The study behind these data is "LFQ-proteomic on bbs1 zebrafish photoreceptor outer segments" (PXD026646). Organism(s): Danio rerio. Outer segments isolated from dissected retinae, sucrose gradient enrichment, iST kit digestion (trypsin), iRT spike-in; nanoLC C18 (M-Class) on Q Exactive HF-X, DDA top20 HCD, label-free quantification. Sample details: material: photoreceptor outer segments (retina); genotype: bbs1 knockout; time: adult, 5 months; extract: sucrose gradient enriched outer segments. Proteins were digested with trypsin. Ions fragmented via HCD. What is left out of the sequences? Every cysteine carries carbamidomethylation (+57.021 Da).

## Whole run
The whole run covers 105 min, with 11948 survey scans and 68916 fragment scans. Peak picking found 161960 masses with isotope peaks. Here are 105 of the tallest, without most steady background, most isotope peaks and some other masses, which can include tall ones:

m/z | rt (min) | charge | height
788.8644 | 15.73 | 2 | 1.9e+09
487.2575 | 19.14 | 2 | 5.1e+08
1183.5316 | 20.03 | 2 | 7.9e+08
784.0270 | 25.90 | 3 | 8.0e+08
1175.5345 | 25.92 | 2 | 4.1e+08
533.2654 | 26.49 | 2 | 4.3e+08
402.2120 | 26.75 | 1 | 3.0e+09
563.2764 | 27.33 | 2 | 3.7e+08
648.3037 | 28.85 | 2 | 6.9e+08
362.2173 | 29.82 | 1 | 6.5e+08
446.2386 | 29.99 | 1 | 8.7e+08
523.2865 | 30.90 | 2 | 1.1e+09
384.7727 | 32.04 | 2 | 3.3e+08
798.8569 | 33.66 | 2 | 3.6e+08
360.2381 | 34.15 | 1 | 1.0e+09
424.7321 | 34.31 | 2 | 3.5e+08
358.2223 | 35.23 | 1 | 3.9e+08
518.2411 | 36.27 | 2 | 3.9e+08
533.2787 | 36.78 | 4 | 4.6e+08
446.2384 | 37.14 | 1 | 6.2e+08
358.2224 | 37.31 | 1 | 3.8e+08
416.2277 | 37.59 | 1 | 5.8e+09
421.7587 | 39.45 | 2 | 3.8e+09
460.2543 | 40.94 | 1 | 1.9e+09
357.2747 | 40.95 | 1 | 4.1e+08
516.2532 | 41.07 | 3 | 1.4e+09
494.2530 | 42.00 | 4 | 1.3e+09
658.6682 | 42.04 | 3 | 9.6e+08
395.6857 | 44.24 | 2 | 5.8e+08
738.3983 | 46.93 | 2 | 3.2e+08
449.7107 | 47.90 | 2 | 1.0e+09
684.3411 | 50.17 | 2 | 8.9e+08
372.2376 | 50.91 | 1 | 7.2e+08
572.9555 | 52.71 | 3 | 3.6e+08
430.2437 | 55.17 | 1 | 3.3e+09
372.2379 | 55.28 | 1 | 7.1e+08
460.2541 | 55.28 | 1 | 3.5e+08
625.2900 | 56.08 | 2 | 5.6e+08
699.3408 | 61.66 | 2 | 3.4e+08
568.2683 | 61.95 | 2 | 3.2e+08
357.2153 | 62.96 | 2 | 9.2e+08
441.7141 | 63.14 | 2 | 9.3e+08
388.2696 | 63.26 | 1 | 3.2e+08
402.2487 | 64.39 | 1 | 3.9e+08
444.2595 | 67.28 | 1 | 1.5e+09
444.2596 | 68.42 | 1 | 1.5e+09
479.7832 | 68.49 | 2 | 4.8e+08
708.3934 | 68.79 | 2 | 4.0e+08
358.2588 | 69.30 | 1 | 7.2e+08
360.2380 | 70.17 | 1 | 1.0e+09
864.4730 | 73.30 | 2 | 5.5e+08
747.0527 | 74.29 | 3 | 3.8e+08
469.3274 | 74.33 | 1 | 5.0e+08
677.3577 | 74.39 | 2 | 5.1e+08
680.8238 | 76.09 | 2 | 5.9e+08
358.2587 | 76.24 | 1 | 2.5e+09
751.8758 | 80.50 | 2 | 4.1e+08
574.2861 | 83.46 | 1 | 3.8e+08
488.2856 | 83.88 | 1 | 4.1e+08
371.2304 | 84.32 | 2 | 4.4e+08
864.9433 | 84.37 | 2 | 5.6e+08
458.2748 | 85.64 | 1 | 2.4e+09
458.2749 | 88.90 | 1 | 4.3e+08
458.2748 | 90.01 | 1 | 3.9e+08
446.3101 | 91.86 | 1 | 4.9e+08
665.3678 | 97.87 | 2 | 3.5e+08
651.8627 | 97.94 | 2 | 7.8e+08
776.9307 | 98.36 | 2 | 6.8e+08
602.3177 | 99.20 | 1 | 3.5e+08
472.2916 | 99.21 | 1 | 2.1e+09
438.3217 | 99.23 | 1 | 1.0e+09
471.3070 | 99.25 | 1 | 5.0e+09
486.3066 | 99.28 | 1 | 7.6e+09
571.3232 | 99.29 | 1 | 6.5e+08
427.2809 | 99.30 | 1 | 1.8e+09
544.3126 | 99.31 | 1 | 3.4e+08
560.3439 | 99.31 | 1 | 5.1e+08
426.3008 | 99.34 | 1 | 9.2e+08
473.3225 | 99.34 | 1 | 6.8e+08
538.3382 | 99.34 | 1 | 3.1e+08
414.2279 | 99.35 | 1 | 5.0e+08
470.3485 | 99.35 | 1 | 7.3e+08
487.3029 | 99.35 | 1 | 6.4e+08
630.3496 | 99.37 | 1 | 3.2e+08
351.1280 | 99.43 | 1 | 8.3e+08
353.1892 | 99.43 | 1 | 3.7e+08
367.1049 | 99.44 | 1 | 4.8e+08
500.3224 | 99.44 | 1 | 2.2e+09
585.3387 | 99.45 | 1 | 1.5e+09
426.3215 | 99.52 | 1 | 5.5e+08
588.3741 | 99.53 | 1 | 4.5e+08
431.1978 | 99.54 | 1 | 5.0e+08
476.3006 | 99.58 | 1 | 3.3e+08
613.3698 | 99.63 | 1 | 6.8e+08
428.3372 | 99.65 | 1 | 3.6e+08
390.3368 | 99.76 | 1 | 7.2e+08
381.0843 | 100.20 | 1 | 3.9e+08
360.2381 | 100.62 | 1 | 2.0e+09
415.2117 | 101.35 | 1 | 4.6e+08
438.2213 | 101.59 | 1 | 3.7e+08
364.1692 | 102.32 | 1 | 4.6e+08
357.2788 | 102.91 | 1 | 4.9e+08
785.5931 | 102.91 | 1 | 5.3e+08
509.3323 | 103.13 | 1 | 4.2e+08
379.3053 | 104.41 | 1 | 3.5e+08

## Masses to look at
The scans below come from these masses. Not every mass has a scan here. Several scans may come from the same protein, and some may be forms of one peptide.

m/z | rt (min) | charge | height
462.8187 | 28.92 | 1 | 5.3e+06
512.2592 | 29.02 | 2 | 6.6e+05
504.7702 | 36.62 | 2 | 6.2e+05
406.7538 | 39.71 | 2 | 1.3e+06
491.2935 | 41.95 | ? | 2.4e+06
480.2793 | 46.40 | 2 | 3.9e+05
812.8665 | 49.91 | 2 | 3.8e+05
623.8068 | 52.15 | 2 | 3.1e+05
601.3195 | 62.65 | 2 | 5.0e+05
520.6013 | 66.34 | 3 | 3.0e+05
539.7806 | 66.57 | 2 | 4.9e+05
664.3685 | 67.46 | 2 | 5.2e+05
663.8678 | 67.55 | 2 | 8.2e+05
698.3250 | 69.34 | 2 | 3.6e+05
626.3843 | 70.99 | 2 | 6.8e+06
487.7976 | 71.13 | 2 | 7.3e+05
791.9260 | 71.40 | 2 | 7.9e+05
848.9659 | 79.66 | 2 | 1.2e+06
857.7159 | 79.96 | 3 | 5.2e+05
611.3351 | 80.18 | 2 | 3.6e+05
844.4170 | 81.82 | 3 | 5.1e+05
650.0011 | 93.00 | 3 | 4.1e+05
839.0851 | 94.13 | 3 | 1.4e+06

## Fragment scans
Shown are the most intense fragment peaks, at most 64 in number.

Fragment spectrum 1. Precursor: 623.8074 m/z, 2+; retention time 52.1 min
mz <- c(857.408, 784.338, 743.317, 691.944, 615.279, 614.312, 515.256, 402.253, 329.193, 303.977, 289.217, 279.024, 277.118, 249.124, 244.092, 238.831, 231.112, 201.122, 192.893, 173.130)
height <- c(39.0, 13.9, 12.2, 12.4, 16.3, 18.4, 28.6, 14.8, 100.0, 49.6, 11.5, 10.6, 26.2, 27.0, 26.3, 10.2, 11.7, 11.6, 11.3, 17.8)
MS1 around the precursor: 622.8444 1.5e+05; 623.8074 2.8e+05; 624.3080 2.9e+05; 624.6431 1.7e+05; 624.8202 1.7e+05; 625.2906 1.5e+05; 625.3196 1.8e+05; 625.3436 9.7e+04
Best match: EFINEVADPGR
Chance of being right: 85%
Competing matches: other, 15%
Protein: Peroxisomal biogenesis factor 5 isoform X1 (pex5, A0AC58HFT8)
Fragment ions: 244.092 internal-NE | 249.124 a2 | 277.118 b2 | 329.193 y3 | 515.256 y5 | 615.279 b5-H2O | 857.408 y8

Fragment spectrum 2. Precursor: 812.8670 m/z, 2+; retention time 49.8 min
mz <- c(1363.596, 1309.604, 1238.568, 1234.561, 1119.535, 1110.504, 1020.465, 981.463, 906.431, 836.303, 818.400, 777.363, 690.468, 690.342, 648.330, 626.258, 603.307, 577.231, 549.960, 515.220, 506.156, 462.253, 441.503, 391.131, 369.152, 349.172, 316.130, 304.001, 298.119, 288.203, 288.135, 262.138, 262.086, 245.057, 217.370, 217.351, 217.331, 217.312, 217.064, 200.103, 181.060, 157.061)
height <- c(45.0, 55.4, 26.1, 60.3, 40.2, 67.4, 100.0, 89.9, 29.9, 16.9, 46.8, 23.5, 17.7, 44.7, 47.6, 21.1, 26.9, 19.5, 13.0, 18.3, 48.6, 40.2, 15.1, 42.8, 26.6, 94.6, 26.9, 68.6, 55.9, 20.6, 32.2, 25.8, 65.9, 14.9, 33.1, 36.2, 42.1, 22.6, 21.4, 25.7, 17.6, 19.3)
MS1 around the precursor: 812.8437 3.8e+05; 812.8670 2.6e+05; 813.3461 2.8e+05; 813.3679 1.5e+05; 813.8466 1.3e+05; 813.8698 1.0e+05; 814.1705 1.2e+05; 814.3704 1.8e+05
Best match: EWAQEYQSGEELR
Chance of being right: 99%
Protein: Peroxisomal biogenesis factor 5 isoform X1 (pex5, A0AC58HFT8)
Fragment ions: 288.135 a2 | 288.203 y2 | 298.119 b2-H2O | 316.130 b2 | 369.152 b3-H2O | 515.220 b4 | 603.307 y5 | 626.258 b5-H2O | 690.342 y6 | 818.400 y7 | 981.463 y8 | 1110.504 y9 | 1238.568 y10 | 1309.604 y11
Apparently also in the isolation window: M[+15.9949]NEDVNEEWISDK, charge 2, m/z 812.84; its peaks: 262.086 b2 | 262.138 y2 | 349.172 y3 | 391.131 b3 | 462.253 y4 | 506.156 b4 | 648.330 y5 | 1020.465 y8 | 1119.535 y9 | 1234.561 y10 | 1363.596 y11

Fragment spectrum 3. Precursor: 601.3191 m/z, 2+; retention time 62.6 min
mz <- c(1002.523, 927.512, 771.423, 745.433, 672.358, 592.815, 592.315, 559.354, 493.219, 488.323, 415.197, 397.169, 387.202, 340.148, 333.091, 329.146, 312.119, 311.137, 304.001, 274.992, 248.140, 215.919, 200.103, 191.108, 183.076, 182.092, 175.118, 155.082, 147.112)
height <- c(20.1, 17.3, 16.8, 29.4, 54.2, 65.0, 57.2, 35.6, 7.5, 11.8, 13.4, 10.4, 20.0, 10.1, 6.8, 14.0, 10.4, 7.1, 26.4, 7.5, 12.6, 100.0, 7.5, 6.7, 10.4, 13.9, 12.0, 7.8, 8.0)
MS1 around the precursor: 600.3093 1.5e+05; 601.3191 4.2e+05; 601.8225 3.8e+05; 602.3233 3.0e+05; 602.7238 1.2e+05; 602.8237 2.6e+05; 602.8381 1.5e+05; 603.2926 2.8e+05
Best match: QAEQWATLVR
Chance of being right: 99%
Protein: Peroxisomal biogenesis factor 5 isoform X1 (pex5, A0AC58HFT8)
Fragment ions: 175.118 y1 | 182.092 b2-H2O | 183.076 b2-NH3 | 200.103 b2 | 311.137 b3-H2O | 312.119 b3-NH3 | 329.146 b3 | 488.323 y4 | 559.354 y5 | 592.315 prec-H2O^2 | 592.815 prec-NH3^2 | 745.433 y6 | 1002.523 y8

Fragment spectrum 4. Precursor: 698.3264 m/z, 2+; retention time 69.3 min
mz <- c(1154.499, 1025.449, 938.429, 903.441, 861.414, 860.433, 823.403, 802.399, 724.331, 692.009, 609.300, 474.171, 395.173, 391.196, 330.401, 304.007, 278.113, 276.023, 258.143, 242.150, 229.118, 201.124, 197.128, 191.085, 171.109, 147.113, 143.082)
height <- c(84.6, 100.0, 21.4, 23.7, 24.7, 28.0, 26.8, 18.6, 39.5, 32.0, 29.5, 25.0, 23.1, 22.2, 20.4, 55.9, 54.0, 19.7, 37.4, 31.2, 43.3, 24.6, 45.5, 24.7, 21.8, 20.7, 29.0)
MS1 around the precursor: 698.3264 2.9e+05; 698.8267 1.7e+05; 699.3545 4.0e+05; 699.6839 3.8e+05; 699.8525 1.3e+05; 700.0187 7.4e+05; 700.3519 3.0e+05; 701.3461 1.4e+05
Best match: AAVESDVDFWEK
Chance of being right: 99%
Protein: Peroxisomal biogenesis factor 5 isoform X1 (pex5, A0AC58HFT8)
Fragment ions: 143.082 b2 | 147.113 y1 | 201.124 internal-VE-CO | 229.118 internal-VE | 242.150 b3 | 258.143 y2-H2O | 609.300 y4 | 724.331 y5 | 823.403 y6 | 938.429 y7 | 1025.449 y8 | 1154.499 y9

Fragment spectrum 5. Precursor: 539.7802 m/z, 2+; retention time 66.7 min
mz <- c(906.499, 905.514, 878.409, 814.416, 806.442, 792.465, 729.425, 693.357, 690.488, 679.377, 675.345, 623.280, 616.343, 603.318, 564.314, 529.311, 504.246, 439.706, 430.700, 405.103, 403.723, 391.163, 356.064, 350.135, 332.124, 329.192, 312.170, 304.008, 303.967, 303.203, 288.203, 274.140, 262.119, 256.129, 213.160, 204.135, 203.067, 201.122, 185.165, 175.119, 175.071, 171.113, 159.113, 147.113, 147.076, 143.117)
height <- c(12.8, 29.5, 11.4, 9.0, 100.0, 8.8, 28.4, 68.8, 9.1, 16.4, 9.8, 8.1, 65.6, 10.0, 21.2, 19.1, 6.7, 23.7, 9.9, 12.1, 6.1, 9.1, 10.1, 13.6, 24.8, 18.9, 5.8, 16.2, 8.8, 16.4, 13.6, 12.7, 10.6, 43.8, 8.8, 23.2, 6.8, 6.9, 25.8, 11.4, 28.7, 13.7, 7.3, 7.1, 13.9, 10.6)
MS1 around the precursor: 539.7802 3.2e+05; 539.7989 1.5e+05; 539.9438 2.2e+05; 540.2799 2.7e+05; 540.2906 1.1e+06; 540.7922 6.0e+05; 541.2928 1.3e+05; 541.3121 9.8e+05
Best match: DSFLSSIPGR
Chance of being right: 99%
Protein: isoleucine--tRNA ligase (iars2, F1QUQ0)
Fragment ions: 175.071 a2 | 175.119 y1 | 203.067 b2 | 312.170 y3-NH3 | 329.192 y3 | 332.124 b3-H2O | 350.135 b3 | 529.311 y5 | 616.343 y6 | 729.425 y7
Apparently also in the isolation window: SSVLENFVGK, charge 2, m/z 540.29; its peaks: 147.113 y1 | 204.135 y2 | 274.140 b3 | 303.203 y3 | 564.314 y5 | 693.357 y6 | 806.442 y7 | 905.514 y8

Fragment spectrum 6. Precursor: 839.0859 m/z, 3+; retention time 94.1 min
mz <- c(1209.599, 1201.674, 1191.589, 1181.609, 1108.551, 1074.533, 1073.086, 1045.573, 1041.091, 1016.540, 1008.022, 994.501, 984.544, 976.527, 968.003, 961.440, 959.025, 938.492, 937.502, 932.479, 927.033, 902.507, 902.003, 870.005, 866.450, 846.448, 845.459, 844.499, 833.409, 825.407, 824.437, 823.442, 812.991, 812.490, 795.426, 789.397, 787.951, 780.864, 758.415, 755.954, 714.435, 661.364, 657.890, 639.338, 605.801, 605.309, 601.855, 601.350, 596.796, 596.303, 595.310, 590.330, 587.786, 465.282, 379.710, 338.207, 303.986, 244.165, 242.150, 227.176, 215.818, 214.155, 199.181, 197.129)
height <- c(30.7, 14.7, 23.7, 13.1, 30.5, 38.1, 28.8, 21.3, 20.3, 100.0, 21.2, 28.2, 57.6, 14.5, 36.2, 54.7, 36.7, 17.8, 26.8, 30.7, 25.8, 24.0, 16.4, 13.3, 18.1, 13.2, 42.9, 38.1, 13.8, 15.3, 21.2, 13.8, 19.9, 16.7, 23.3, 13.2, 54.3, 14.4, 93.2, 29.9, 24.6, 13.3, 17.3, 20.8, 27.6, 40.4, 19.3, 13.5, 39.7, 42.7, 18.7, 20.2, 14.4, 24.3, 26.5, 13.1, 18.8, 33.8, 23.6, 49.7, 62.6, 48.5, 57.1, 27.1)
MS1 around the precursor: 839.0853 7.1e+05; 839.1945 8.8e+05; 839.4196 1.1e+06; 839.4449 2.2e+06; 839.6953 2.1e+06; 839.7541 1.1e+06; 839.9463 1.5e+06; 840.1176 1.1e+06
Best match: QIIEQMVIDEELLGDGHSYTPK
Chance of being right: 90%
Protein: Proteasome subunit beta (psmb4, A8E7N8)
Fragment ions: 214.155 a2 | 242.150 b2 | 244.165 y2 | 338.207 b3-NH3 | 595.310 y5 | 780.864 y14^2 | 789.397 y7 | 824.437 b7-H2O | 833.409 prec-NH3^3 | 961.440 y9 | 1074.533 y10

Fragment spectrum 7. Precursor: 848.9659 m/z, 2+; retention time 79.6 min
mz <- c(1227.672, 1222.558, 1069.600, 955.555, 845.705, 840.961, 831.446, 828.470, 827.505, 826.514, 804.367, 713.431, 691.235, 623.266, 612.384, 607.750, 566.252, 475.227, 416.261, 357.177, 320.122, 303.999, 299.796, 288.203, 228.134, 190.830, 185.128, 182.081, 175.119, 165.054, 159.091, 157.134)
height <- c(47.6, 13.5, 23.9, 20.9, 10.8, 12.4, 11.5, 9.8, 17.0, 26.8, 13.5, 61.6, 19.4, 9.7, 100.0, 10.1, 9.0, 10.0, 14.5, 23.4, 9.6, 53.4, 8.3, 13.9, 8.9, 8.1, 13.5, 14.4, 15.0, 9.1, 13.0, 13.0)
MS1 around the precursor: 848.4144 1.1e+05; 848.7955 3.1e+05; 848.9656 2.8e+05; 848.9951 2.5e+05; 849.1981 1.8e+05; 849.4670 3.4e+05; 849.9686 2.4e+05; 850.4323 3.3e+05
Best match: ALGDLGTNELTPVQIR
Chance of being right: 99%
Protein: isoleucine--tRNA ligase (iars2, F1QUQ0)
Fragment ions: 157.134 a2 | 175.119 y1 | 185.128 b2 | 228.134 internal-VQ | 288.203 y2 | 357.177 b4 | 416.261 y3 | 612.384 y5 | 713.431 y6 | 826.514 y7 | 955.555 y8 | 1069.600 y9 | 1227.672 y11

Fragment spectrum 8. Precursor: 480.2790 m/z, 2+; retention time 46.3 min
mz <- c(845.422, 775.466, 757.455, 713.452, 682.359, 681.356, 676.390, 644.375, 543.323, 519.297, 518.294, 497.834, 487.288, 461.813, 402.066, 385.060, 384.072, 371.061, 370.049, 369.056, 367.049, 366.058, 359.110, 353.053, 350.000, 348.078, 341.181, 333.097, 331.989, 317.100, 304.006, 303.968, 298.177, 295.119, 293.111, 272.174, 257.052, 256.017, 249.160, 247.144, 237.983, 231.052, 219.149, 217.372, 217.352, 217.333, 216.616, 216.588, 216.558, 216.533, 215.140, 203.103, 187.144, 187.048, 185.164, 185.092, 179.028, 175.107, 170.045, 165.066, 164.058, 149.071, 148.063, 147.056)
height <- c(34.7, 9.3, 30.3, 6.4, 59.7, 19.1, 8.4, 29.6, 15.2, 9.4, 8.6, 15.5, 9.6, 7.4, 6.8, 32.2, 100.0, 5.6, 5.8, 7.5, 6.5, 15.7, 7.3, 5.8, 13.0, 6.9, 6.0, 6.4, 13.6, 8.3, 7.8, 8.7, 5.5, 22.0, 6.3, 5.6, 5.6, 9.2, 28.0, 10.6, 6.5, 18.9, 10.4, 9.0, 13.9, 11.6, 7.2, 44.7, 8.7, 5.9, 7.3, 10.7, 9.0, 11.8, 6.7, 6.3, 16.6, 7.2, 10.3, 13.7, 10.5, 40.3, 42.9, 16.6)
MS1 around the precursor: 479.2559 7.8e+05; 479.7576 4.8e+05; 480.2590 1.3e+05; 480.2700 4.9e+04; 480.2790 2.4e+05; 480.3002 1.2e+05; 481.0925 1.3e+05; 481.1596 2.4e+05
Best match: TTLTSALPR
Chance of being right: 90%
Protein: isoleucine--tRNA ligase (iars2, F1QUQ0)
Fragment ions: 175.107 a2 | 185.092 b2-H2O | 203.103 b2 | 272.174 y2 | 298.177 b3-H2O | 543.323 y5 | 644.375 y6 | 757.455 y7

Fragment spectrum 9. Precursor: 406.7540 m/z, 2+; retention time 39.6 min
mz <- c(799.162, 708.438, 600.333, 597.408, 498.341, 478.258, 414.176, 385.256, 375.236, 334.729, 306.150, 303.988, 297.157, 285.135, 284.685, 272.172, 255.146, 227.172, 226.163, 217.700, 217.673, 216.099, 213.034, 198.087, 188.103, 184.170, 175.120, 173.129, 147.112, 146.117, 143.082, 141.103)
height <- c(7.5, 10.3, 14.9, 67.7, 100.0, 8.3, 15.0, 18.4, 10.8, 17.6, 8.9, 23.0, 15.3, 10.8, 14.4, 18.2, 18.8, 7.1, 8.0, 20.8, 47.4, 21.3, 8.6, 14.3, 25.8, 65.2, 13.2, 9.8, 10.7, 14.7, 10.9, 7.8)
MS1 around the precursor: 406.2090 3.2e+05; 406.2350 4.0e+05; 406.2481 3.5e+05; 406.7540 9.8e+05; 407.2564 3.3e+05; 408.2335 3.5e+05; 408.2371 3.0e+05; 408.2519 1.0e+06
Best match: NTVLLPR
Chance of being right: 99%
Protein: isoleucine--tRNA ligase (iars2, F1QUQ0)
Fragment ions: 175.120 y1 | 188.103 a2 | 198.087 b2-H2O | 216.099 b2 | 255.146 y2-NH3 | 272.172 y2 | 297.157 b3-H2O | 385.256 y3 | 498.341 y4 | 597.408 y5

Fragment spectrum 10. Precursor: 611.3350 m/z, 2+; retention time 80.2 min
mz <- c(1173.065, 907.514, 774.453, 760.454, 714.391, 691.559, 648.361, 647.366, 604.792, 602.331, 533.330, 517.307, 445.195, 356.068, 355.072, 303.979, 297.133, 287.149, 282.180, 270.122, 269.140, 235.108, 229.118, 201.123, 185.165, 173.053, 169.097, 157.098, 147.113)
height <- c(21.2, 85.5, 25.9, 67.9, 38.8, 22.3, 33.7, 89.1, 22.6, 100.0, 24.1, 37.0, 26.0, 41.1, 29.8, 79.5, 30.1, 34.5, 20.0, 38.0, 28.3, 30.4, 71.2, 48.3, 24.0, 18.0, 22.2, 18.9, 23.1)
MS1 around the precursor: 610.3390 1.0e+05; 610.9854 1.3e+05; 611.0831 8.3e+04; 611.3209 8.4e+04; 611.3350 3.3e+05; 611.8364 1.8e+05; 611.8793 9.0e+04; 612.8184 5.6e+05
Best match: QWFINTATLK
Chance of being right: 95%
Protein: isoleucine--tRNA ligase (iars2, F1QUQ0)
Fragment ions: 147.113 y1 | 287.149 a2 | 297.133 b2-H2O | 445.195 b3-NH3 | 533.330 y5 | 602.331 prec-H2O^2 | 647.366 y6 | 760.454 y7 | 907.514 y8

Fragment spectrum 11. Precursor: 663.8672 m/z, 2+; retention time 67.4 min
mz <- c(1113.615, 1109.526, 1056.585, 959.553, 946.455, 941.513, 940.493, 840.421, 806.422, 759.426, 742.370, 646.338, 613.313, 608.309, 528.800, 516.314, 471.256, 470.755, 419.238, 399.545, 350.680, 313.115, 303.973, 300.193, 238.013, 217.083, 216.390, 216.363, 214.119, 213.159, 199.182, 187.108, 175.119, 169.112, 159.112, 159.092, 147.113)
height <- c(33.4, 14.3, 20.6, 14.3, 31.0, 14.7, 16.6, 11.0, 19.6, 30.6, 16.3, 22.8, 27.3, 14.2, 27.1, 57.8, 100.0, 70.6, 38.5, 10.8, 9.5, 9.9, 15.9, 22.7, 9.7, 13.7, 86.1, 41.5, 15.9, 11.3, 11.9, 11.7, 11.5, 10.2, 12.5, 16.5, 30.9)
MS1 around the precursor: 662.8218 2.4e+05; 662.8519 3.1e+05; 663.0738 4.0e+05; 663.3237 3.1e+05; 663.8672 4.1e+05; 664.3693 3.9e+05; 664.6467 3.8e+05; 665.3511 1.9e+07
Best match: VNGPSLLEQEIK
Chance of being right: 99%
Protein: isoleucine--tRNA ligase (iars2, F1QUQ0)
Fragment ions: 147.113 y1 | 214.119 b2 | 528.800 y9^2 | 646.338 y5 | 759.426 y6 | 959.553 y8 | 1056.585 y9 | 1113.615 y10

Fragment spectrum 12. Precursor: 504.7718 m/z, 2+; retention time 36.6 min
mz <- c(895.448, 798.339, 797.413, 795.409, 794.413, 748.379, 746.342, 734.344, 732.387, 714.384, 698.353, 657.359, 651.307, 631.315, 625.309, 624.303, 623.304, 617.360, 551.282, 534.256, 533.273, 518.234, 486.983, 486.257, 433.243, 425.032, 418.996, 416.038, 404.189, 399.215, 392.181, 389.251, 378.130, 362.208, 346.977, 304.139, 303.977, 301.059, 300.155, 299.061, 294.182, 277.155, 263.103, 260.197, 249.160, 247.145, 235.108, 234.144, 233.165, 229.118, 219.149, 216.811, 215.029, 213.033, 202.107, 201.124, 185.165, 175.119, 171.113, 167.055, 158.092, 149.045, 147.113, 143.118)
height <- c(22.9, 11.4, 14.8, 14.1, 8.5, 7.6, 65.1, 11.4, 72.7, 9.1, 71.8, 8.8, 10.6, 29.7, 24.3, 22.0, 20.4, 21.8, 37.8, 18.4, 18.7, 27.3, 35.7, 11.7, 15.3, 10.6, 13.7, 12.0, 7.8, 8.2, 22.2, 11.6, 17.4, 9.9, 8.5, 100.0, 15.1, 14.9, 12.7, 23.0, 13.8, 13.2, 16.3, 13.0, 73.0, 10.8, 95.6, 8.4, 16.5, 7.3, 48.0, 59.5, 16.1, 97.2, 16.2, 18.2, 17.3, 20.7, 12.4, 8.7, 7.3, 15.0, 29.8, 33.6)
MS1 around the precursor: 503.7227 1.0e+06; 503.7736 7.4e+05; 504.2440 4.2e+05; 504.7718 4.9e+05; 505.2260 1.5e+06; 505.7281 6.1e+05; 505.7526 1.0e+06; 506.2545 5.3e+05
Best match: LYDLAAQSK
Chance of being right: 99%
Protein: Lysophosphatidylserine lipase ABHD12 (abhd12, Q08C93)
Fragment ions: 147.113 y1 | 234.144 y2 | 249.160 a2 | 277.155 b2 | 362.208 y3 | 392.181 b3 | 433.243 y4 | 617.360 y6 | 714.384 y7-H2O | 732.387 y7 | 895.448 y8

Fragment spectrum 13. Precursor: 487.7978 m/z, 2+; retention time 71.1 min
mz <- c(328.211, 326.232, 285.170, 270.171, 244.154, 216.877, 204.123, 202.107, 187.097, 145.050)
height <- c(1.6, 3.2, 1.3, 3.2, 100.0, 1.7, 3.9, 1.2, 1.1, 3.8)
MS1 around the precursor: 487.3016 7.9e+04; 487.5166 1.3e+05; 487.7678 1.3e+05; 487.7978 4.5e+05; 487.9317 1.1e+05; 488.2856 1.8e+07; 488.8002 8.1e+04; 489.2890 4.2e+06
Best match: INSLSSLLK
Chance of being right: 60%
Competing matches: other, 40%
Protein: isoleucine--tRNA ligase (iars2, F1QUQ0), if the peptide is right
Fragment ions: none

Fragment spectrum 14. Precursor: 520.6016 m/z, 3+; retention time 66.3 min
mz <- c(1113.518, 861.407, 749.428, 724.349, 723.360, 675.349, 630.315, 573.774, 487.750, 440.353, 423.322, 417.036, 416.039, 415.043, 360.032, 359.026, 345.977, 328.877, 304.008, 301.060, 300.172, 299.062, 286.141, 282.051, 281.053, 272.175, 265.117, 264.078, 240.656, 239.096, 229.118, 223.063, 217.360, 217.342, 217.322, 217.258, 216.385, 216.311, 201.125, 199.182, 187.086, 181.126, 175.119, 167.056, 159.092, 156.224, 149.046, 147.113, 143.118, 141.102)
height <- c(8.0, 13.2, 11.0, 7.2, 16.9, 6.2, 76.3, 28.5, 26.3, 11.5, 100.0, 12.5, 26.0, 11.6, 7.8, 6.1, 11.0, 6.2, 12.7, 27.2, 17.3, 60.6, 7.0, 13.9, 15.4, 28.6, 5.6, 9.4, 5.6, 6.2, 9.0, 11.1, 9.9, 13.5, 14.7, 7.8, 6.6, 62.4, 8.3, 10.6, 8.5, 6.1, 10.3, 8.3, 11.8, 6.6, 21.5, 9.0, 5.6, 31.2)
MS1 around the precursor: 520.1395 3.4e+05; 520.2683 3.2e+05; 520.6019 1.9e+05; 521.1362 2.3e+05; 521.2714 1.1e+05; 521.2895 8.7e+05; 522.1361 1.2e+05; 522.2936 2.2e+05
Best match: LWLGDLGEREQDK via the M+1 peak
Chance of being right: 99%
Protein: Peroxisomal biogenesis factor 5 isoform X1 (pex5, A0AC58HFT8)
Fragment ions: 147.113 y1 | 159.092 imm. W | 272.175 a2 | 286.141 internal-LGD | 300.172 b2 | 487.750 y8^2 | 573.774 y10^2 | 630.315 y11^2 | 675.349 y5 | 723.360 y12^2 | 861.407 y7

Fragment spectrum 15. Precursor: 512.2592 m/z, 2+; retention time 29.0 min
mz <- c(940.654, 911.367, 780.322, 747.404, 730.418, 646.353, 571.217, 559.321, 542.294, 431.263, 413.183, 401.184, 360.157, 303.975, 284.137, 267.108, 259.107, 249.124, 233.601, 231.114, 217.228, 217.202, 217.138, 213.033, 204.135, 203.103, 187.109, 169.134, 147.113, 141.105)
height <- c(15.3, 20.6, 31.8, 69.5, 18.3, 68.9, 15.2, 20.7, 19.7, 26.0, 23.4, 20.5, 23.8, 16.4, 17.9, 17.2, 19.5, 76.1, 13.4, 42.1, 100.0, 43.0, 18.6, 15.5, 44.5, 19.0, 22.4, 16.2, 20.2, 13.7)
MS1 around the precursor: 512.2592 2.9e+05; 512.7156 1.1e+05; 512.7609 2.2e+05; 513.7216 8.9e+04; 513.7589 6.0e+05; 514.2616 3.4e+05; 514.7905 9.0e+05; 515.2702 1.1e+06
Best match: EFTSQNLGK
Chance of being right: 99%
Protein: Eukaryotic translation initiation factor 3 subunit H-B (eif3hb, Q5PR67) (or a close relative)
Fragment ions: 147.113 y1 | 187.109 y2-NH3 | 204.135 y2 | 249.124 a2 | 259.107 b2-H2O | 360.157 b3-H2O | 431.263 y4 | 542.294 y5-NH3 | 559.321 y5 | 646.353 y6 | 747.404 y7

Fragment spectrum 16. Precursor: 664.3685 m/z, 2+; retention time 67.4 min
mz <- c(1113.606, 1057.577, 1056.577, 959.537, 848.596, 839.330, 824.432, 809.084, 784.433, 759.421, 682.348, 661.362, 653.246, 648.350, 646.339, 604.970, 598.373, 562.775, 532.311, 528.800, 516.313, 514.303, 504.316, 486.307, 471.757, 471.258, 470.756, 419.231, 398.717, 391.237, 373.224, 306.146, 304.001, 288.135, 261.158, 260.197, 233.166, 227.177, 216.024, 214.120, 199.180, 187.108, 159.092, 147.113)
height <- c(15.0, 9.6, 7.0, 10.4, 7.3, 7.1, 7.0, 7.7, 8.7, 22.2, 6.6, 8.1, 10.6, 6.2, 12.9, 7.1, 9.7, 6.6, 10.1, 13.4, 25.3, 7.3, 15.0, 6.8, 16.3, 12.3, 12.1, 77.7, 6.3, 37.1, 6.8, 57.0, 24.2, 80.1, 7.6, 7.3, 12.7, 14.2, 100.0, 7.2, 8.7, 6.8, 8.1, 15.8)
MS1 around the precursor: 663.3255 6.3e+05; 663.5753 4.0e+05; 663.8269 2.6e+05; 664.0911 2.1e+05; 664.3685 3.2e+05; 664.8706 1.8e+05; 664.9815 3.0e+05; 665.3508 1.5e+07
Best match: VNGPSLLEQEIK via the M+1 peak
Chance of being right: 99%
Protein: isoleucine--tRNA ligase (iars2, F1QUQ0)
Fragment ions: 147.113 y1 | 214.120 b2 | 260.197 y2 | 471.757 y8-NH3^2 | 528.800 y9^2 | 646.339 y5 | 759.421 y6 | 959.537 y8 | 1056.577 y9 | 1057.577 y9+i | 1113.606 y10

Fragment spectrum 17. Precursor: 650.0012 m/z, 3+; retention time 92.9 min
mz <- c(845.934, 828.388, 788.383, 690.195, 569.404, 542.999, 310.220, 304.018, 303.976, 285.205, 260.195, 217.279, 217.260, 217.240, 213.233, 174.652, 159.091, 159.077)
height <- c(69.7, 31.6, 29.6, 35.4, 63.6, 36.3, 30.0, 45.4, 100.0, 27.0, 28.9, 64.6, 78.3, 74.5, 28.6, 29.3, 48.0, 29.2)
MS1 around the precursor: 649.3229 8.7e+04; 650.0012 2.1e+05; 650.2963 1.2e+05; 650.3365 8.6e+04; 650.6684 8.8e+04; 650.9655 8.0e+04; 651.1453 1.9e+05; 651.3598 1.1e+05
Best match: ASVGYEHMFEEVPIVIK
Chance of being right: 90%
Protein: Eukaryotic translation initiation factor 3 subunit H-B (eif3hb, Q5PR67)
Fragment ions: 159.077 b2 | 260.195 y2 | 285.205 y5^2 | 569.404 y5 | 845.934 y14^2

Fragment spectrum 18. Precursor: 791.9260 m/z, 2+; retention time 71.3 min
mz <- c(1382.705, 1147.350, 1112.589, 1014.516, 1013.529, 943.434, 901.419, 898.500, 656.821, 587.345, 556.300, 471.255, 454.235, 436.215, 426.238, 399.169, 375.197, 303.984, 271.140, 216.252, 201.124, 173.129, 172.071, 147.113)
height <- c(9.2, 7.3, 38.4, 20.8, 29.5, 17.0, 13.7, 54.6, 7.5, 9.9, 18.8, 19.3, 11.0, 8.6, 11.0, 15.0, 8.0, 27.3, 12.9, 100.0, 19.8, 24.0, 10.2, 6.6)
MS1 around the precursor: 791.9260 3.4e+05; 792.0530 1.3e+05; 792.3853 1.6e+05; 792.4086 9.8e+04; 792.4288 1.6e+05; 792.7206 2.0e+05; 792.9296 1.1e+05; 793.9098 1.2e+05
Best match: SIGNVVDPDVVINGGK
Chance of being right: 90%
Protein: isoleucine--tRNA ligase (iars2, F1QUQ0)
Fragment ions: 147.113 y1 | 172.071 internal-GN | 173.129 a2 | 201.124 b2 | 271.140 internal-GNV | 375.197 y4 | 454.235 b5-NH3 | 471.255 b5 | 587.345 y6 | 898.500 y9 | 1013.529 y10 | 1112.589 y11 | 1382.705 y14

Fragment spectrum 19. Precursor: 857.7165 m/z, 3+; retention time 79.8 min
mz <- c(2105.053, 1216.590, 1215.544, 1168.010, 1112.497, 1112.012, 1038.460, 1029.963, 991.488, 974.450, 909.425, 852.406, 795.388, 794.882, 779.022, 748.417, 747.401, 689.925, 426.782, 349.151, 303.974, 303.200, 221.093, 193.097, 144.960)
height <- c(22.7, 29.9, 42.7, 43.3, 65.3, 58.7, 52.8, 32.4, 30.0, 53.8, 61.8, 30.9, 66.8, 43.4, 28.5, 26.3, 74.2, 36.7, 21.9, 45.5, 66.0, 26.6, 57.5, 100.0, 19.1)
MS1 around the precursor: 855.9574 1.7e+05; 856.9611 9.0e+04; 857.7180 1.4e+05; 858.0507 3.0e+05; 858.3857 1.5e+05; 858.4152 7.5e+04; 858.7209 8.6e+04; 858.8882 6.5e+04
Best match: GYQFEEDNPYLSHEDPFAEGVK
Chance of being right: 90%
Protein: Peroxisomal biogenesis factor 5 isoform X1 (pex5, A0AC58HFT8)
Fragment ions: 193.097 a2 | 221.093 b2 | 303.200 y3 | 349.151 b3 | 747.401 y7 | 794.882 y14^2 | 795.388 y14^2+i | 909.425 y16^2 | 974.450 y9-NH3 | 991.488 y9 | 1029.963 y18-NH3^2 | 1038.460 y18^2 | 1112.012 y19^2 | 1215.544 y11

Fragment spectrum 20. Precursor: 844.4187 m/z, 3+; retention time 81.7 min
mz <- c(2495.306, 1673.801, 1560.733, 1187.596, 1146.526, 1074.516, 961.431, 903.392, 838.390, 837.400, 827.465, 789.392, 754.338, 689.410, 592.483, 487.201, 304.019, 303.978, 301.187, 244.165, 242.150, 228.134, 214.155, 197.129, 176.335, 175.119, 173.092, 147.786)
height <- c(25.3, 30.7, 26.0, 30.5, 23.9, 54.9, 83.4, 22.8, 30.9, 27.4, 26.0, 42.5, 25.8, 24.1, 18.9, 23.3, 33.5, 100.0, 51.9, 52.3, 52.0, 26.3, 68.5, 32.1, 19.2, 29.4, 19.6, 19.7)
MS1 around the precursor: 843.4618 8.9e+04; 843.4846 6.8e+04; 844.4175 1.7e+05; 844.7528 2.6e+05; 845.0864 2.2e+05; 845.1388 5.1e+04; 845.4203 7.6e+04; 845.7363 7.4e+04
Against scan 6, the neutral mass is about 16.00 Da heavier. Recurring here: that scan's b2, y2, y7, y9 and y10.
Best match: QIIEQM[+15.9949]VIDEELLGDGHSYTPK
Chance of being right: 90%
Protein: Proteasome subunit beta (psmb4, A8E7N8)
Fragment ions: 214.155 a2 | 242.150 b2 | 244.165 y2 | 487.201 internal-IDEE | 789.392 y7 | 837.400 y15^2 | 961.431 y9 | 1074.516 y10 | 1187.596 y11 | 1560.733 y14 | 1673.801 y15

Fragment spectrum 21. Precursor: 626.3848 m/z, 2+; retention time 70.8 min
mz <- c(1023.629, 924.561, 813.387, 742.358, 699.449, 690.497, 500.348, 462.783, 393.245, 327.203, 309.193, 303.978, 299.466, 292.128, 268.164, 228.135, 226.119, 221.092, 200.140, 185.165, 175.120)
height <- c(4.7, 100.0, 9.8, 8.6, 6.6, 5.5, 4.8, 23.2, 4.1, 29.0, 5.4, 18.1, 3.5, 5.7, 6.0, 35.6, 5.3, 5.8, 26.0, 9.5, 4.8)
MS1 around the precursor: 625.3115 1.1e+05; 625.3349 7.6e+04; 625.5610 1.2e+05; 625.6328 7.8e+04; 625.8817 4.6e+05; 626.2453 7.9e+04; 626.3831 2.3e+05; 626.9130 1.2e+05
Best match: unknown

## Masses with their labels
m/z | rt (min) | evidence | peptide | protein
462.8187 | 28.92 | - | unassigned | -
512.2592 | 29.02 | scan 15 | EFTSQNLGK | eif3hb (or a close relative)
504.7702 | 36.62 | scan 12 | LYDLAAQSK | abhd12
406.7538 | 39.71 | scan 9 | NTVLLPR | iars2
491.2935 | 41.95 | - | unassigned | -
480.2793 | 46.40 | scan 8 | TTLTSALPR | iars2
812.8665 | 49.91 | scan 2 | EWAQEYQSGEELR | pex5
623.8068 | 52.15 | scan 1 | EFINEVADPGR | pex5
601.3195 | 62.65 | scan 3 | QAEQWATLVR | pex5
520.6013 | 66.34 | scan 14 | LWLGDLGEREQDK via the M+1 peak | pex5
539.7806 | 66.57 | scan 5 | DSFLSSIPGR | iars2
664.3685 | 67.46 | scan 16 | VNGPSLLEQEIK via the M+1 peak | iars2
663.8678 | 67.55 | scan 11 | VNGPSLLEQEIK | iars2
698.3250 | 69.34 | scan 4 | AAVESDVDFWEK | pex5
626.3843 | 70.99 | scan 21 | unassigned | -
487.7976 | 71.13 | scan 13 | INSLSSLLK (uncertain) | iars2, if the peptide is right
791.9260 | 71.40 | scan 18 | SIGNVVDPDVVINGGK | iars2
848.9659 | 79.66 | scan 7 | ALGDLGTNELTPVQIR | iars2
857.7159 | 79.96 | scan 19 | GYQFEEDNPYLSHEDPFAEGVK | pex5
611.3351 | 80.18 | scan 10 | QWFINTATLK | iars2
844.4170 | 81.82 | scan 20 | QIIEQM[+15.9949]VIDEELLGDGHSYTPK | psmb4
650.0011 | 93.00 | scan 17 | ASVGYEHMFEEVPIVIK | eif3hb
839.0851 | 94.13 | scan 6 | QIIEQMVIDEELLGDGHSYTPK | psmb4

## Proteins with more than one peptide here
- Scans 1, 2, 3, 4, 14 and 19: 6 peptides of Peroxisomal biogenesis factor 5 isoform X1 (pex5, A0AC58HFT8). These scans cover residues 132-142, 155-180, 267-276, 302-313 and 346-367 of its 678 residues.
- Scans 5, 7, 8, 9, 10, 11, 16 and 18: 7 peptides of isoleucine--tRNA ligase (iars2, F1QUQ0). These scans cover residues 33-39, 46-57, 135-150, 449-458, 637-652, 856-865 and 908-916 of its 983 residues. Scan 13 may belong here too.
- Scans 15 and 17: 2 peptides of Eukaryotic translation initiation factor 3 subunit H-B (eif3hb, Q5PR67). These scans cover residues 171-187 and 313-321 of its 333 residues. 1 of the peptides could also come from a close relative.